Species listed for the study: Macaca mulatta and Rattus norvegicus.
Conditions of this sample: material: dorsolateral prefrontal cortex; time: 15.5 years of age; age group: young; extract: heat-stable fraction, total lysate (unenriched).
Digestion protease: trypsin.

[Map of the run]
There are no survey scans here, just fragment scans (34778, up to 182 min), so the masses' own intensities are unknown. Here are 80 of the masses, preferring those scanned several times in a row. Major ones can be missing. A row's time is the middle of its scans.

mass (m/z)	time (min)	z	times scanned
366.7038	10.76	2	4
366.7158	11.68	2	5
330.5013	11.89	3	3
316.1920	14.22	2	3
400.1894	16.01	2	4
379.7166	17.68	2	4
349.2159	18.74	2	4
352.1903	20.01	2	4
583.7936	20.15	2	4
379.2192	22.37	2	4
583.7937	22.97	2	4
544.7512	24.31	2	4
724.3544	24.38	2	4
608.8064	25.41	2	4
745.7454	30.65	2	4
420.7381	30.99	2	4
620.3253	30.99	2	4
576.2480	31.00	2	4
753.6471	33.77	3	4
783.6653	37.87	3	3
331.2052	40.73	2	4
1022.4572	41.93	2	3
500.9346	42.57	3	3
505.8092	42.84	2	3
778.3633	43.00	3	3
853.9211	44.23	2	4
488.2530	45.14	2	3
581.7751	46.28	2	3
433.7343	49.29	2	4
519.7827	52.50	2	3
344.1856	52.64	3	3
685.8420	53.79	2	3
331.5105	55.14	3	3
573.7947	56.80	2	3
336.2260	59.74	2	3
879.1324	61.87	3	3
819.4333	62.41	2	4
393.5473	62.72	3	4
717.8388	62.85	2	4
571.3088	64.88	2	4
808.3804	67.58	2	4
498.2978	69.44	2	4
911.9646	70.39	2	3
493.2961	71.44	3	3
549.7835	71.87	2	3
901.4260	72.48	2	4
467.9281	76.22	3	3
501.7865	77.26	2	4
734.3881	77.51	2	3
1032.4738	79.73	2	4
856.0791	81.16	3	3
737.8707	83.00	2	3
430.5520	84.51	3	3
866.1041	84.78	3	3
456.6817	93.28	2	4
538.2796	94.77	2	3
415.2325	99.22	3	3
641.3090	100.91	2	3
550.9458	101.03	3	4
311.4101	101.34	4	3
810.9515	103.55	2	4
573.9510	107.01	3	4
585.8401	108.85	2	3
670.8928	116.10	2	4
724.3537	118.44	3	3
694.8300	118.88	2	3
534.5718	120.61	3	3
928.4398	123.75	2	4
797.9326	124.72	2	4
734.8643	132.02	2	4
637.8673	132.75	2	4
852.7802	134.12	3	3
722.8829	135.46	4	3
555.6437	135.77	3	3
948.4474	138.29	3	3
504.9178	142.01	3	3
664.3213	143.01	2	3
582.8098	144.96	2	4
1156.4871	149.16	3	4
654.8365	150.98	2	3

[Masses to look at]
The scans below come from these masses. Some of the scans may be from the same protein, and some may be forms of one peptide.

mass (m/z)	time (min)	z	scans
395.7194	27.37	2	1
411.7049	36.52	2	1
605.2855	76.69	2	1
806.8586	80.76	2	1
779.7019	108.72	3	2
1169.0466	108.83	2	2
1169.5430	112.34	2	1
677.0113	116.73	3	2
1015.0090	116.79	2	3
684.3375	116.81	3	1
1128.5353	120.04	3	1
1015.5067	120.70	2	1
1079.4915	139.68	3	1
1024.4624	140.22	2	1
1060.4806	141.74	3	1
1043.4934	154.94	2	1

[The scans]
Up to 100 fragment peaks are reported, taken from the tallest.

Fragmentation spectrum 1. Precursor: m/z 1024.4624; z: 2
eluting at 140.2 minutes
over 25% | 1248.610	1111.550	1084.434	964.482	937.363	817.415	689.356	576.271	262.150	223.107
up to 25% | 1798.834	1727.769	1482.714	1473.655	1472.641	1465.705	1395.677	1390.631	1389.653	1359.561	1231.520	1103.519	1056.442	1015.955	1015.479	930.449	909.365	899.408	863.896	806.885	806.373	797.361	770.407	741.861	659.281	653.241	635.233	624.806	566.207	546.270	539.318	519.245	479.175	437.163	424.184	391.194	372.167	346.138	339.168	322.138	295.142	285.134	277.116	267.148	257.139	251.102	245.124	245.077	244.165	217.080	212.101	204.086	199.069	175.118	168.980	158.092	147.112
Ranked matches: {"SYADESFHFFQIGQESR": 0.99}
Peak assignments: 158.092: y1-17 | 175.118: y1 | 199.069: internal ES-18 | 217.080: internal ES | 223.107: a2 | 245.077: internal DE | 245.124: y2-17 | 251.102: b2 | 257.139: internal FH-28 | 262.150: y2 | 267.148: internal FF-28 | 285.134: internal FH | 295.142: internal FF | 322.138: b3 | 372.167: internal SFH | 391.194: y3 | 437.163: b4 | 479.175: internal YADE | 519.245: y4 | 566.207: b5 | 576.271: y5 | 624.806: y10(2+) | 635.233: b6-18 | 653.241: b6 | 689.356: y6 | 741.861: y12(2+) | 806.373: y13(2+) | 817.415: y7 | 863.896: y14(2+) | 899.408: y15(2+) | 909.365: a8 | 937.363: b8 | 964.482: y8 | 1015.955: precursor-17(2+) | 1056.442: a9 | 1084.434: b9 | 1111.550: y9 | 1248.610: y10 | 1359.561: b11 | 1395.677: y11 | 1472.641: b12 | 1482.714: y12

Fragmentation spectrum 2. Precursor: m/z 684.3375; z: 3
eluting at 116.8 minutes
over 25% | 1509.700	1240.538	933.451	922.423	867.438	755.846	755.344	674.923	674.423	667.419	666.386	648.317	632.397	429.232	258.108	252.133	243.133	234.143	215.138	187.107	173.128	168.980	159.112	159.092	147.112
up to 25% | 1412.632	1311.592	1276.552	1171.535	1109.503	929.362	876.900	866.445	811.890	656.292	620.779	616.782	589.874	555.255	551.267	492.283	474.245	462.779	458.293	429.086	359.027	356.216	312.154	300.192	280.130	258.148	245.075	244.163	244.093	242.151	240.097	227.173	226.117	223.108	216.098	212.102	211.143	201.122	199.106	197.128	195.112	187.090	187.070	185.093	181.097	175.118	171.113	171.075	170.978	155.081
Ranked matches: {"SVIEIPTAPMENVPSTESK with a sodium ion in place of a proton (+21.982 Da); the site is not settled": 0.90}
Peak assignments: 147.112: y1 | 159.112: a2 | 187.107: b2 | 234.143: y2 | 300.192: b3 | 356.216: internal IEI | 429.232: b4 | 551.267: y5 | 620.779: y11(2+) | 648.317: y6 | 656.292: y12(2+) | 755.344: y14(2+) | 755.846: y14(2+)+i | 811.890: y15(2+) | 1240.538: y11 | 1311.592: y12 | 1412.632: y13 | 1509.700: y14

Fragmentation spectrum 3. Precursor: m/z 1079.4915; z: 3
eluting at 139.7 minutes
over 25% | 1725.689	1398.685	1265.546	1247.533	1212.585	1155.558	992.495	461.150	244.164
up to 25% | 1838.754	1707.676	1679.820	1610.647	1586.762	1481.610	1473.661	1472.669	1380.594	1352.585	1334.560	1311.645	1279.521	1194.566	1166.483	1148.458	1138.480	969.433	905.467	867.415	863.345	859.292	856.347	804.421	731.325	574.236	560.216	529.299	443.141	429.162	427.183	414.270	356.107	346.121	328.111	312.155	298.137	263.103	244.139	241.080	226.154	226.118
Ranked matches: {"ESETC[Carbamidomethyl]DHPPIVSEEDISVGYSTFQDGIPK": 0.99}
Peak assignments: 226.154: y2-18 | 244.164: y2 | 328.111: b3-18 | 346.121: b3 | 414.270: y4 | 429.162: b4-18 | 461.150: internal SEED | 529.299: y5 | 804.421: y7 | 859.292: b7 | 863.345: b15(2+) | 905.467: y8 | 992.495: y9 | 1138.480: a10 | 1148.458: b10-18 | 1155.558: y10 | 1166.483: b10 | 1194.566: y11-18 | 1212.585: y11 | 1247.533: b11-18 | 1265.546: b11 | 1311.645: y12 | 1334.560: b12-18 | 1352.585: b12 | 1398.685: y13 | 1481.610: b13 | 1610.647: b14 | 1707.676: b15-18 | 1725.689: b15 | 1838.754: b16

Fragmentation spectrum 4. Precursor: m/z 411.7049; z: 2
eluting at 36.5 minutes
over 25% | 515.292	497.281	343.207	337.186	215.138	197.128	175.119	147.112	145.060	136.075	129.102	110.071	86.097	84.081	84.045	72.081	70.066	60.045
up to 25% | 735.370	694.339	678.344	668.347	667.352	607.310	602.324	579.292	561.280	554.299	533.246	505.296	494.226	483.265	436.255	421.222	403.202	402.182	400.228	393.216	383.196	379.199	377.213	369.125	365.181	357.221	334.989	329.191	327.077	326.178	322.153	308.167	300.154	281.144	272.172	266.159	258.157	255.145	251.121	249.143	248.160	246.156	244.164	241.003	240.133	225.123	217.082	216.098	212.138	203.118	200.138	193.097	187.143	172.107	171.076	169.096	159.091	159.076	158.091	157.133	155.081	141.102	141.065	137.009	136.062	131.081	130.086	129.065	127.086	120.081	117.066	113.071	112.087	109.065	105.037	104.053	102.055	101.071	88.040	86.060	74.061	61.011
Ranked matches: {"SGAIDMTK": 0.99}
Peak assignments: 60.045: a1 | 74.061: immonium T | 84.081: immonium K-17 | 86.097: immonium L/I | 88.040: immonium D | 104.053: immonium M | 117.066: a2 | 129.102: y1-18 | 130.086: y1-17 | 145.060: b2 | 147.112: y1 | 216.098: b3 | 248.160: y2 | 300.154: internal AID | 379.199: y3 | 494.226: y4 | 607.310: y5 | 678.344: y6 | 735.370: y7

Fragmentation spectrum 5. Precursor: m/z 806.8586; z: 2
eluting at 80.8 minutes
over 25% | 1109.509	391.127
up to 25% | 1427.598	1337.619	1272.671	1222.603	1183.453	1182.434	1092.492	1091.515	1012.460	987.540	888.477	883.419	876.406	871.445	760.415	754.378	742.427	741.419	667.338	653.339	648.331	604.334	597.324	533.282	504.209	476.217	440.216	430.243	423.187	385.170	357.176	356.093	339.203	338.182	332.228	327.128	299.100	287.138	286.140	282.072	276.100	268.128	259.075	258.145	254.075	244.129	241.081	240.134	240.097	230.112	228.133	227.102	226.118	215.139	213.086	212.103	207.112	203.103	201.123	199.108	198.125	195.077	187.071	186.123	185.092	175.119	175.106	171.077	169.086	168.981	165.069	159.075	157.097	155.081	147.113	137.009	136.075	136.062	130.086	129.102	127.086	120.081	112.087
Ranked matches: {"M[Oxidation]QDLPEESSLEYR": 0.99}
Peak assignments: 112.087: immonium R-17 | 136.075: immonium Y | 175.119: y1 | 199.108: internal PE-28 | 201.123: internal SL | 212.103: b2-64 | 227.102: internal PE | 259.075: b2-17 | 276.100: b2 | 327.128: b3-64 | 338.182: y2 | 357.176: internal QDL | 391.127: b3 | 440.216: b4-64 | 476.217: a4 | 504.209: b4 | 667.338: y5 | 754.378: y6 | 883.419: y7 | 1012.460: y8 | 1091.515: y9-18 | 1092.492: y9-17 | 1109.509: y9 | 1222.603: y10 | 1337.619: y11

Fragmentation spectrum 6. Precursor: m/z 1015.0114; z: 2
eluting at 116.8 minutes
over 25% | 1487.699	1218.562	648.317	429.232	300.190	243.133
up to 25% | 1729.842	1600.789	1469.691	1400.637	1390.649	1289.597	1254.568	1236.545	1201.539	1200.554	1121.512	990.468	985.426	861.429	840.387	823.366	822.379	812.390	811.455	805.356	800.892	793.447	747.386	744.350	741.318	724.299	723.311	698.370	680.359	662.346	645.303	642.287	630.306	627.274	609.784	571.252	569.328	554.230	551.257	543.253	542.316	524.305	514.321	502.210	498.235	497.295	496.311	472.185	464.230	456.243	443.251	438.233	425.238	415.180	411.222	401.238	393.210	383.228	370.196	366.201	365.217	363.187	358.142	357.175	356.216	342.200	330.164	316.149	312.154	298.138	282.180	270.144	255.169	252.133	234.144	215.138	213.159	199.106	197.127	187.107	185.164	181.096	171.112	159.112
Relative to scan 2, this peptide measures about 21.98 Da lighter. Recurring here: that scan's b2, b3, b4, y2 and y6. Shifted by that mass, divided by the ion's charge: scan 2's y11 to 1218.562, y11(2+) to 609.784, y12 to 1289.597, y12(2+) to 645.303, y13 to 1390.649.
Ranked matches: {"SVIEIPTAPMENVPSTESK": 0.99}
Peak assignments: 159.112: a2 | 171.112: internal PT-28 | 181.096: internal PT-18 | 185.164: internal VI-28 | 187.107: b2 | 197.127: internal VP | 199.106: internal PT | 213.159: internal VI | 215.138: internal IE-28 | 234.144: y2 | 243.133: internal IE | 252.133: internal PTA-18 | 270.144: internal PTA | 282.180: b3-18 | 300.190: b3 | 342.200: internal VIE | 356.216: internal IEI | 358.142: internal PME | 363.187: y3 | 383.228: internal IPTA | 401.238: a4 | 411.222: b4-18 | 415.180: internal PSTE | 429.232: b4 | 464.230: y4 | 472.185: internal PMEN | 498.235: internal PTAPM | 502.210: internal PSTES | 514.321: a5 | 524.305: b5-18 | 542.316: b5 | 571.252: internal PMENV | 609.784: y11(2+) | 627.274: internal PTAPME | 630.306: y6-18 | 645.303: y12(2+) | 648.317: y6 | 744.350: y14(2+) | 747.386: y7 | 793.447: b8-18 | 800.892: y15(2+) | 811.455: b8 | 861.429: y8 | 990.468: y9 | 1121.512: y10 | 1200.554: y11-18 | 1201.539: y11-17 | 1218.562: y11 | 1289.597: y12 | 1390.649: y13 | 1469.691: y14-18 | 1487.699: y14 | 1600.789: y15

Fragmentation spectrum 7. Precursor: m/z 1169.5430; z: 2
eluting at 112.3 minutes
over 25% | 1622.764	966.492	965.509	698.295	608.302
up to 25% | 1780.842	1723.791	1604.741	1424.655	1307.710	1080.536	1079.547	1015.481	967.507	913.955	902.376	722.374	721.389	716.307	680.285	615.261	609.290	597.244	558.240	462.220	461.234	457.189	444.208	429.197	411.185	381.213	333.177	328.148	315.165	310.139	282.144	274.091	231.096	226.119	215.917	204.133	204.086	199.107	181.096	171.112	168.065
Ranked matches: {"TPTEEGTPTSEQN[Deamidated]PFLFQEGK": 0.55, "TPTEEGTPTSEQ[Deamidated]NPFLFQEGK": 0.40}
The peaks do not settle the modification site.
Peak assignments, taking the likeliest candidate: 171.112: a2 | 181.096: b2-18 | 199.107: b2 | 204.133: y2 | 231.096: internal TE | 282.144: b3-18 | 310.139: internal PTE-18 | 315.165: y3-18 | 328.148: internal PTE | 333.177: y3 | 411.185: b4-18 | 429.197: b4 | 444.208: y4-17 | 457.189: internal PTEE | 461.234: y4 | 558.240: b5 | 597.244: b6-18 | 608.302: y5 | 615.261: b6 | 698.295: b7-18 | 716.307: b7 | 721.389: y6 | 965.509: y8 | 1080.536: y9 | 1424.655: y12 | 1622.764: y14 | 1780.842: y16

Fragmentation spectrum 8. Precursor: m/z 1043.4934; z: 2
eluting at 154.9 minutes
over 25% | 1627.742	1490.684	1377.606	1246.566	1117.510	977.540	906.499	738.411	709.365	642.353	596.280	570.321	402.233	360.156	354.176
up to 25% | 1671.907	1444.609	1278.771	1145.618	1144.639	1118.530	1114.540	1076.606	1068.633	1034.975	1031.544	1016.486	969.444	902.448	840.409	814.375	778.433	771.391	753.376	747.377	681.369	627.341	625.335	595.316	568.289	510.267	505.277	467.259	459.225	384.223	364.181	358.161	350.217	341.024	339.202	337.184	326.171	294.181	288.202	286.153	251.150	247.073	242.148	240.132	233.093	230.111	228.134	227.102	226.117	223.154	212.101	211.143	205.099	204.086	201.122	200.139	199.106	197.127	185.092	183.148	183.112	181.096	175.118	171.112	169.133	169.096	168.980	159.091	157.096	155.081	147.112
Ranked matches: {"MDIVHLMETNMEPLQER": 0.99}
Peak assignments: 175.118: y1 | 183.148: internal PL-28 | 199.106: internal EP-28 | 211.143: internal PL | 223.154: internal HL-28 | 227.102: internal EP | 242.148: internal LQ | 247.073: b2 | 251.150: internal HL | 286.153: y2-18 | 339.202: internal PLQ | 350.217: internal IVH | 360.156: b3 | 459.225: b4 | 568.289: a5 | 596.280: b5 | 625.335: y5-17 | 642.353: y5 | 681.369: a6 | 709.365: b6 | 753.376: y6-18 | 771.391: y6 | 814.375: y13(2+) | 840.409: b7 | 902.448: y7 | 969.444: b8 | 1016.486: y8 | 1034.975: precursor-17(2+) | 1117.510: y9 | 1246.566: y10 | 1377.606: y11 | 1444.609: b12 | 1490.684: y12 | 1627.742: y13

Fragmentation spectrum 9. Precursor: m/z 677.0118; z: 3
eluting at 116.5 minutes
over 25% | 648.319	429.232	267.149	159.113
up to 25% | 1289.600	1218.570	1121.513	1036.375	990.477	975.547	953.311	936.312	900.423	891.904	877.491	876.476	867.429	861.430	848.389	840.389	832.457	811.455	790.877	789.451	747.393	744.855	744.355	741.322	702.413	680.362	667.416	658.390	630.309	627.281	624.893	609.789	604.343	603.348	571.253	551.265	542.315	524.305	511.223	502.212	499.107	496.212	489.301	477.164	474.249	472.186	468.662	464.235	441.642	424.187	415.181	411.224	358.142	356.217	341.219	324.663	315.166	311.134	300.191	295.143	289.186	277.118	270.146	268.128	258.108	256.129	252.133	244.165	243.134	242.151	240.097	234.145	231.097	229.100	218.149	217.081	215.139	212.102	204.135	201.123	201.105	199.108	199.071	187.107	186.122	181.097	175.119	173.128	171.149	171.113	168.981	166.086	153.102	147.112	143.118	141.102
Same neutral mass as scan 6, at another charge and at about the same time. The peaks in common include that scan's y7, y8, y9, y10, y11, y11(2+), y12 and y14(2+).
Ranked matches: {"SVIEIPTAPMENVPSTESK": 0.99}
Peak assignments: 147.112: y1 | 159.113: a2 | 187.107: b2 | 234.145: y2 | 252.133: internal PTA-18 | 270.146: internal PTA | 300.191: b3 | 324.663: y6(2+) | 356.217: internal IEI | 358.142: internal PME | 411.224: b4-18 | 415.181: internal PSTE | 429.232: b4 | 464.235: y4 | 472.186: internal PMEN | 502.212: internal PSTES | 524.305: b5-18 | 542.315: b5 | 551.265: y5 | 571.253: internal PMENV | 609.789: y11(2+) | 627.281: internal PTAPME | 630.309: y6-18 | 648.319: y6 | 744.355: y14(2+) | 744.855: y14(2+)+i | 747.393: y7 | 811.455: b8 | 861.430: y8 | 990.477: y9 | 1121.513: y10 | 1218.570: y11 | 1289.600: y12

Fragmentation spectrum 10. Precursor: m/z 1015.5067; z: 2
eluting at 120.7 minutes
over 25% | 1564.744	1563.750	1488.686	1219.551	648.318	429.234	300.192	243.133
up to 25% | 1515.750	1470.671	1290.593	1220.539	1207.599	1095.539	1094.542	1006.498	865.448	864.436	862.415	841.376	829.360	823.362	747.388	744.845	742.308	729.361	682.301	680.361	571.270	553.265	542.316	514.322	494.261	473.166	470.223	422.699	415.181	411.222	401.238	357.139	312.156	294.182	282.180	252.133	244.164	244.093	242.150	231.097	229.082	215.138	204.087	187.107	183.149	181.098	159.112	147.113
Compared with scan 9, this peptide measures about 0.99 Da heavier. Shared peaks include that scan's b2, b3, b4, b5, y1, y6 and y7. Shifted by that mass, divided by the ion's charge: scan 9's y8 to 862.415, y11 to 1219.551, y12 to 1290.593, y14(2+) to 744.845.
Ranked matches: {"SVIEIPTAPMEN[Deamidated]VPSTESK": 0.99}
Peak assignments: 147.113: y1 | 159.112: a2 | 187.107: b2 | 215.138: internal IE-28 | 231.097: internal TE | 243.133: internal IE | 282.180: b3-18 | 300.192: b3 | 312.156: internal N[Deamidated]VP | 401.238: a4 | 411.222: b4-18 | 415.181: internal PSTE | 429.234: b4 | 473.166: internal PMEN[Deamidated] | 514.322: a5 | 542.316: b5 | 648.318: y6 | 744.845: y14(2+) | 747.388: y7 | 862.415: y8 | 1006.498: precursor-18(2+) | 1219.551: y11 | 1290.593: y12 | 1470.671: y14-18 | 1488.686: y14

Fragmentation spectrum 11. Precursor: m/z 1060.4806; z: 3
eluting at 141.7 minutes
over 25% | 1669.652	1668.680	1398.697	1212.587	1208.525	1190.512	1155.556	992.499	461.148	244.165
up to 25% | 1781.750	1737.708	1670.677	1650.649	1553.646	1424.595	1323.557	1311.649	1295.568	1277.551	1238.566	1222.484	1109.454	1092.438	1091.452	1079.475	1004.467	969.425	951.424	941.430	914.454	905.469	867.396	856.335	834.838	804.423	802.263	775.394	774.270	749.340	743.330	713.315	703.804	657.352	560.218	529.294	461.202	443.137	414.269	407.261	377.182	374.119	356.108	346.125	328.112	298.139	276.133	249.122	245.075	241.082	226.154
Compared with scan 3, this peptide measures about 57.03 Da lighter. Recurring here: that scan's y5, y7, y8, y9, y10, y11, y12 and y13. Shifted by that mass: that scan's b7 to 802.263, b10 to 1109.454, b11 to 1208.525, b12 to 1295.568, b13 to 1424.595.
Ranked matches: {"ESETCDHPPIVSEEDISVGYSTFQDGIPK": 0.99}
Peak assignments: 226.154: y2-18 | 244.165: y2 | 245.075: internal ED | 249.122: internal TF | 276.133: internal FQ | 328.112: b3-18 | 346.125: b3 | 356.108: internal EED-18 | 374.119: internal EED | 377.182: internal TFQ | 407.261: internal PPIV | 414.269: y4 | 461.148: internal SEED | 529.294: y5 | 657.352: y6 | 703.804: b13-18(2+) | 774.270: a7 | 802.263: b7 | 804.423: y7 | 834.838: b15(2+) | 905.469: y8 | 992.499: y9 | 1091.452: b10-18 | 1109.454: b10 | 1155.556: y10 | 1190.512: b11-18 | 1208.525: b11 | 1212.587: y11 | 1277.551: b12-18 | 1295.568: b12 | 1311.649: y12 | 1398.697: y13 | 1424.595: b13 | 1553.646: b14 | 1650.649: b15-18 | 1668.680: b15 | 1781.750: b16

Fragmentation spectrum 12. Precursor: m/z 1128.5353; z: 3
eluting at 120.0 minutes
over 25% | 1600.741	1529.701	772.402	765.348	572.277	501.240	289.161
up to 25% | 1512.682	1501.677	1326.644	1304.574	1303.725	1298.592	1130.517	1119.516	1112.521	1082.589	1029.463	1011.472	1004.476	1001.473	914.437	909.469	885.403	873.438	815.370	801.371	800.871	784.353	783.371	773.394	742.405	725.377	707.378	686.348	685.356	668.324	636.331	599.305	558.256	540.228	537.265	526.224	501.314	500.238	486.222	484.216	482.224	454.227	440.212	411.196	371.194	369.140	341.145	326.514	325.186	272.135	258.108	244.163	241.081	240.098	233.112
Ranked matches: {"VEQQ[Deamidated]LSDLDTPVQETVAPQGQDMTSIAPDNR": 0.55, "VEQ[Deamidated]QLSDLDTPVQETVAPQGQDMTSIAPDNR": 0.45}
The peaks do not settle the modification site.
Peak assignments, taking the likeliest candidate: 240.098: internal EQ-18 | 258.108: internal EQ | 272.135: y2-17 | 289.161: y2 | 325.186: internal PVQ | 371.194: internal QQ[Deamidated]L | 411.196: internal PQGQ | 454.227: internal PVQE | 484.216: y4-17 | 486.222: b4 | 501.240: y4 | 526.224: internal PQGQD | 572.277: y5 | 599.305: b5 | 668.324: b6-18 | 685.356: y6 | 686.348: b6 | 765.348: y14(2+) | 772.402: y7 | 800.871: y15(2+) | 801.371: b7 | 873.438: y8 | 914.437: b8 | 1001.473: a9 | 1004.476: y9 | 1011.472: b9-18 | 1029.463: b9 | 1112.521: b10-18 | 1119.516: y10 | 1130.517: b10 | 1304.574: y12 | 1326.644: b12 | 1512.682: y14-17 | 1529.701: y14 | 1600.741: y15

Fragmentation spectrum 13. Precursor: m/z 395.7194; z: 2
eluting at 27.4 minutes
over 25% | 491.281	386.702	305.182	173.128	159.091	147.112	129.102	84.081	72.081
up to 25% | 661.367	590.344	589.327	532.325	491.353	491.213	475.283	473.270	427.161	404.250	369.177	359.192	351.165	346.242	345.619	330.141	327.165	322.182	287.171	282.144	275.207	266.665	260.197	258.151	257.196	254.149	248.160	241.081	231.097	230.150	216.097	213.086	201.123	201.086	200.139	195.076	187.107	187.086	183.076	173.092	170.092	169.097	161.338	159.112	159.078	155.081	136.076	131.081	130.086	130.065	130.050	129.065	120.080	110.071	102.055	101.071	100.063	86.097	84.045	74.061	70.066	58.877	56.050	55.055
Ranked matches: {"EAVSVGTK": 0.99}
Peak assignments: 72.081: immonium V | 74.061: immonium T | 84.045: immonium E-18 | 84.081: immonium K-17 | 102.055: a1 | 129.102: y1-18 | 130.086: y1-17 | 147.112: y1 | 173.092: a2 | 183.076: b2-18 | 201.086: b2 | 230.150: y2-18 | 248.160: y2 | 282.144: b3-18 | 287.171: y3-18 | 305.182: y3 | 369.177: b4-18 | 404.250: y4 | 473.270: y5-18 | 491.281: y5 | 590.344: y6

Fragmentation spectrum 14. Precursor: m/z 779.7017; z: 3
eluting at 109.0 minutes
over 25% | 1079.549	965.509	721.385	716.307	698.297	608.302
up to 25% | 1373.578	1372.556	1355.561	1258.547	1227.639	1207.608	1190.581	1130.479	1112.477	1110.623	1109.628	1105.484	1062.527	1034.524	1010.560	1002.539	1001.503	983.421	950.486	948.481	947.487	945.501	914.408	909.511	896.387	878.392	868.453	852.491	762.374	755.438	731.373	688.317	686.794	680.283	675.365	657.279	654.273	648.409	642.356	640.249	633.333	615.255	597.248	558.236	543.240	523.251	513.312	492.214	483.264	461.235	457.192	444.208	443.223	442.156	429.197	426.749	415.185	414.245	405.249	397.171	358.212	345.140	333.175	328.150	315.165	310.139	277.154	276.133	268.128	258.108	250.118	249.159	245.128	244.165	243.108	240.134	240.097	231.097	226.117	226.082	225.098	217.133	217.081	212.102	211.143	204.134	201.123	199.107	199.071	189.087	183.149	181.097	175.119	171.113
Ranked matches: {"TPTEEGTPTSEQNPFLFQEGK": 0.95}
Peak assignments: 171.113: a2 | 181.097: b2-18 | 189.087: internal TS | 199.071: internal SE-18 | 199.107: b2 | 204.134: y2 | 212.102: internal NP | 217.081: internal SE | 217.133: internal PF-28 | 231.097: internal TE | 240.097: internal EQ-18 | 243.108: internal QN | 245.128: internal PF | 258.108: internal EQ | 276.133: internal FQ | 310.139: internal PTE-18 | 315.165: y3-18 | 328.150: internal PTE | 333.175: y3 | 345.140: internal SEQ | 358.212: internal PFL | 429.197: b4 | 443.223: y4-18 | 444.208: y4-17 | 457.192: internal PTEE | 461.235: y4 | 543.240: internal PTSEQ | 558.236: b5 | 597.248: b6-18 | 608.302: y5 | 615.255: b6 | 633.333: internal PFLFQ | 657.279: internal PTSEQN | 688.317: a7 | 698.297: b7-18 | 716.307: b7 | 721.385: y6 | 868.453: y7 | 914.408: b9 | 947.487: y8-18 | 948.481: y8-17 | 965.509: y8 | 983.421: b10-18 | 1062.527: y9-17 | 1079.549: y9 | 1112.477: b11-18 | 1130.479: b11 | 1190.581: y10-17 | 1207.608: y10 | 1258.547: b12 | 1355.561: b13-17

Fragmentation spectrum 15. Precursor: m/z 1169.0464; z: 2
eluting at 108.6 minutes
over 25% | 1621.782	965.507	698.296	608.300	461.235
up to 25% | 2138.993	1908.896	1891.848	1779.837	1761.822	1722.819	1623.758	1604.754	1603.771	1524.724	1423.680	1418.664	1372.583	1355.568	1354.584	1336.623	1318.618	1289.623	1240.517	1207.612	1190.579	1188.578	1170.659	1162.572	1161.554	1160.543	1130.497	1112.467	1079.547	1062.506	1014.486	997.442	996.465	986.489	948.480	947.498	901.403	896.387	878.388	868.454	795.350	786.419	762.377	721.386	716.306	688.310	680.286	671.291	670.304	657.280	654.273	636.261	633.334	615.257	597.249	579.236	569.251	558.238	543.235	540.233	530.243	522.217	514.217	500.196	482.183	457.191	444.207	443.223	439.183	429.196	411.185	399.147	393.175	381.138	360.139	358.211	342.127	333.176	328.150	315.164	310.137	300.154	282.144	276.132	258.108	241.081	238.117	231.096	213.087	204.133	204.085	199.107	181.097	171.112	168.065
The same neutral mass as scan 14, at another charge and at about the same time. Recurring here: that scan's y3, y4, y5, y6, y7, y8, y9 and y10.
Ranked matches: {"TPTEEGTPTSEQNPFLFQEGK": 0.99}
Peak assignments: 171.112: a2 | 181.097: b2-18 | 199.107: b2 | 204.133: y2 | 213.087: internal TE-18 | 231.096: internal TE | 258.108: internal EQ | 276.132: internal FQ | 282.144: b3-18 | 300.154: b3 | 310.137: internal PTE-18 | 315.164: y3-18 | 328.150: internal PTE | 333.176: y3 | 342.127: internal TEE-18 | 358.211: internal PFL | 360.139: internal TEE | 411.185: b4-18 | 429.196: b4 | 443.223: y4-18 | 444.207: y4-17 | 457.191: internal PTEE | 461.235: y4 | 530.243: a5 | 540.233: b5-18 | 543.235: internal PTSEQ | 558.238: b5 | 597.249: b6-18 | 608.300: y5 | 615.257: b6 | 633.334: internal PFLFQ | 657.280: internal PTSEQN | 688.310: a7 | 698.296: b7-18 | 716.306: b7 | 721.386: y6 | 762.377: internal PFLFQE | 795.350: b8-18 | 868.454: y7 | 896.387: b9-18 | 947.498: y8-18 | 948.480: y8-17 | 965.507: y8 | 1079.547: y9 | 1112.467: b11-18 | 1160.543: precursor-17(2+) | 1190.579: y10-17 | 1207.612: y10 | 1240.517: b12-18 | 1354.584: b13-18 | 1355.568: b13-17 | 1372.583: b13 | 1423.680: y12 | 1524.724: y13 | 1603.771: y14-18 | 1604.754: y14-17 | 1621.782: y14 | 1722.819: y15 | 1761.822: y16-18 | 1779.837: y16 | 1891.848: y17-17 | 1908.896: y17 | 2138.993: y19

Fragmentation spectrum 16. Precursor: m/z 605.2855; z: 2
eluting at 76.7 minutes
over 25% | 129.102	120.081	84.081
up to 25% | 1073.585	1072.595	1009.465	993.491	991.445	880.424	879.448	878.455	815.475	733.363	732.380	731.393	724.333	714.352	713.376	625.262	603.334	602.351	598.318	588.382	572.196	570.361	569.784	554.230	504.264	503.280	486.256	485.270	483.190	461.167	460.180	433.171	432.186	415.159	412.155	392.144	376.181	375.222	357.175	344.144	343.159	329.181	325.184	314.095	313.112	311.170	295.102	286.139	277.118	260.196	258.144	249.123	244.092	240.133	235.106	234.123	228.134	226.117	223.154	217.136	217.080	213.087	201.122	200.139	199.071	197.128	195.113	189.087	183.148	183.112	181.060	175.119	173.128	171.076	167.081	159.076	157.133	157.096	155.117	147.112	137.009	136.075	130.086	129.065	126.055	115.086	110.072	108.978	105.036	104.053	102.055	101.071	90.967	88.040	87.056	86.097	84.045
Ranked matches: {"ESNFEVQ[Deamidated]DIK": 0.50, "ESN[Deamidated]FEVQDIK": 0.30}
The peaks do not settle the modification site.
Peak assignments, taking the likeliest candidate: 84.045: immonium E-18 | 84.081: immonium K-17 | 86.097: immonium L/I | 87.056: immonium N | 88.040: immonium D | 102.055: a1 | 120.081: immonium F | 129.102: y1-18 | 130.086: y1-17 | 147.112: y1 | 189.087: a2 | 199.071: b2-18 | 217.080: b2 | 260.196: y2 | 313.112: b3-18 | 314.095: b3-17 | 344.144: internal VQ[Deamidated]D | 375.222: y3 | 460.180: b4-18 | 461.167: b4-17 | 486.256: y4-18 | 504.264: y4 | 603.334: y5 | 732.380: y6 | 879.448: y7 | 993.491: y8

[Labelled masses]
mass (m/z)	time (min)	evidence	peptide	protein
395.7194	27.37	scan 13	EAVSVGTK	ANK2
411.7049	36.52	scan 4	SGAIDMTK	ANK2
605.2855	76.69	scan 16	ESNFEVQ[Deamidated]DIK (uncertain)	ANK2, if the peptide is right
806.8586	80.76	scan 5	M[Oxidation]QDLPEESSLEYR	ANK2
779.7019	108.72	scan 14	TPTEEGTPTSEQNPFLFQEGK	ANK2
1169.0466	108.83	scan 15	TPTEEGTPTSEQNPFLFQEGK	ANK2
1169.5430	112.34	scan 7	TPTEEGTPTSEQN[Deamidated]PFLFQEGK (site uncertain)	ANK2
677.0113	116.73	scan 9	SVIEIPTAPMENVPSTESK	ANK2
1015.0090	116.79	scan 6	SVIEIPTAPMENVPSTESK	ANK2
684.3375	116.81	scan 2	SVIEIPTAPMENVPSTESK, carrying a sodium ion in place of a proton (+21.982 Da) at an undetermined site	ANK2
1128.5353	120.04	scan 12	VEQQ[Deamidated]LSDLDTPVQETVAPQGQDMTSIAPDNR (site uncertain)	ANK2
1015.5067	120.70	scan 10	SVIEIPTAPMEN[Deamidated]VPSTESK	ANK2
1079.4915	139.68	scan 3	ESETC[Carbamidomethyl]DHPPIVSEEDISVGYSTFQDGIPK	ANK2
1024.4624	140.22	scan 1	SYADESFHFFQIGQESR	ANK2
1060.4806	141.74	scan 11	ESETCDHPPIVSEEDISVGYSTFQDGIPK	ANK2
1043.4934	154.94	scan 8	MDIVHLMETNMEPLQER	ANK2

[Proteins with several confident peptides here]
- Scans 1, 2, 3, 4, 5, 6, 7, 8, 9, 10, 11, 12, 13, 14 and 15: 9 peptides of Ankyrin 2 (ANK2, F7H4E8). These scans cover residues 3083-3103, 3110-3117, 3119-3135, 3212-3219, 3279-3297, 3353-3383, 3639-3655, 3698-3726 and 3753-3765 of its 4045 residues. Scan 16 may belong here too.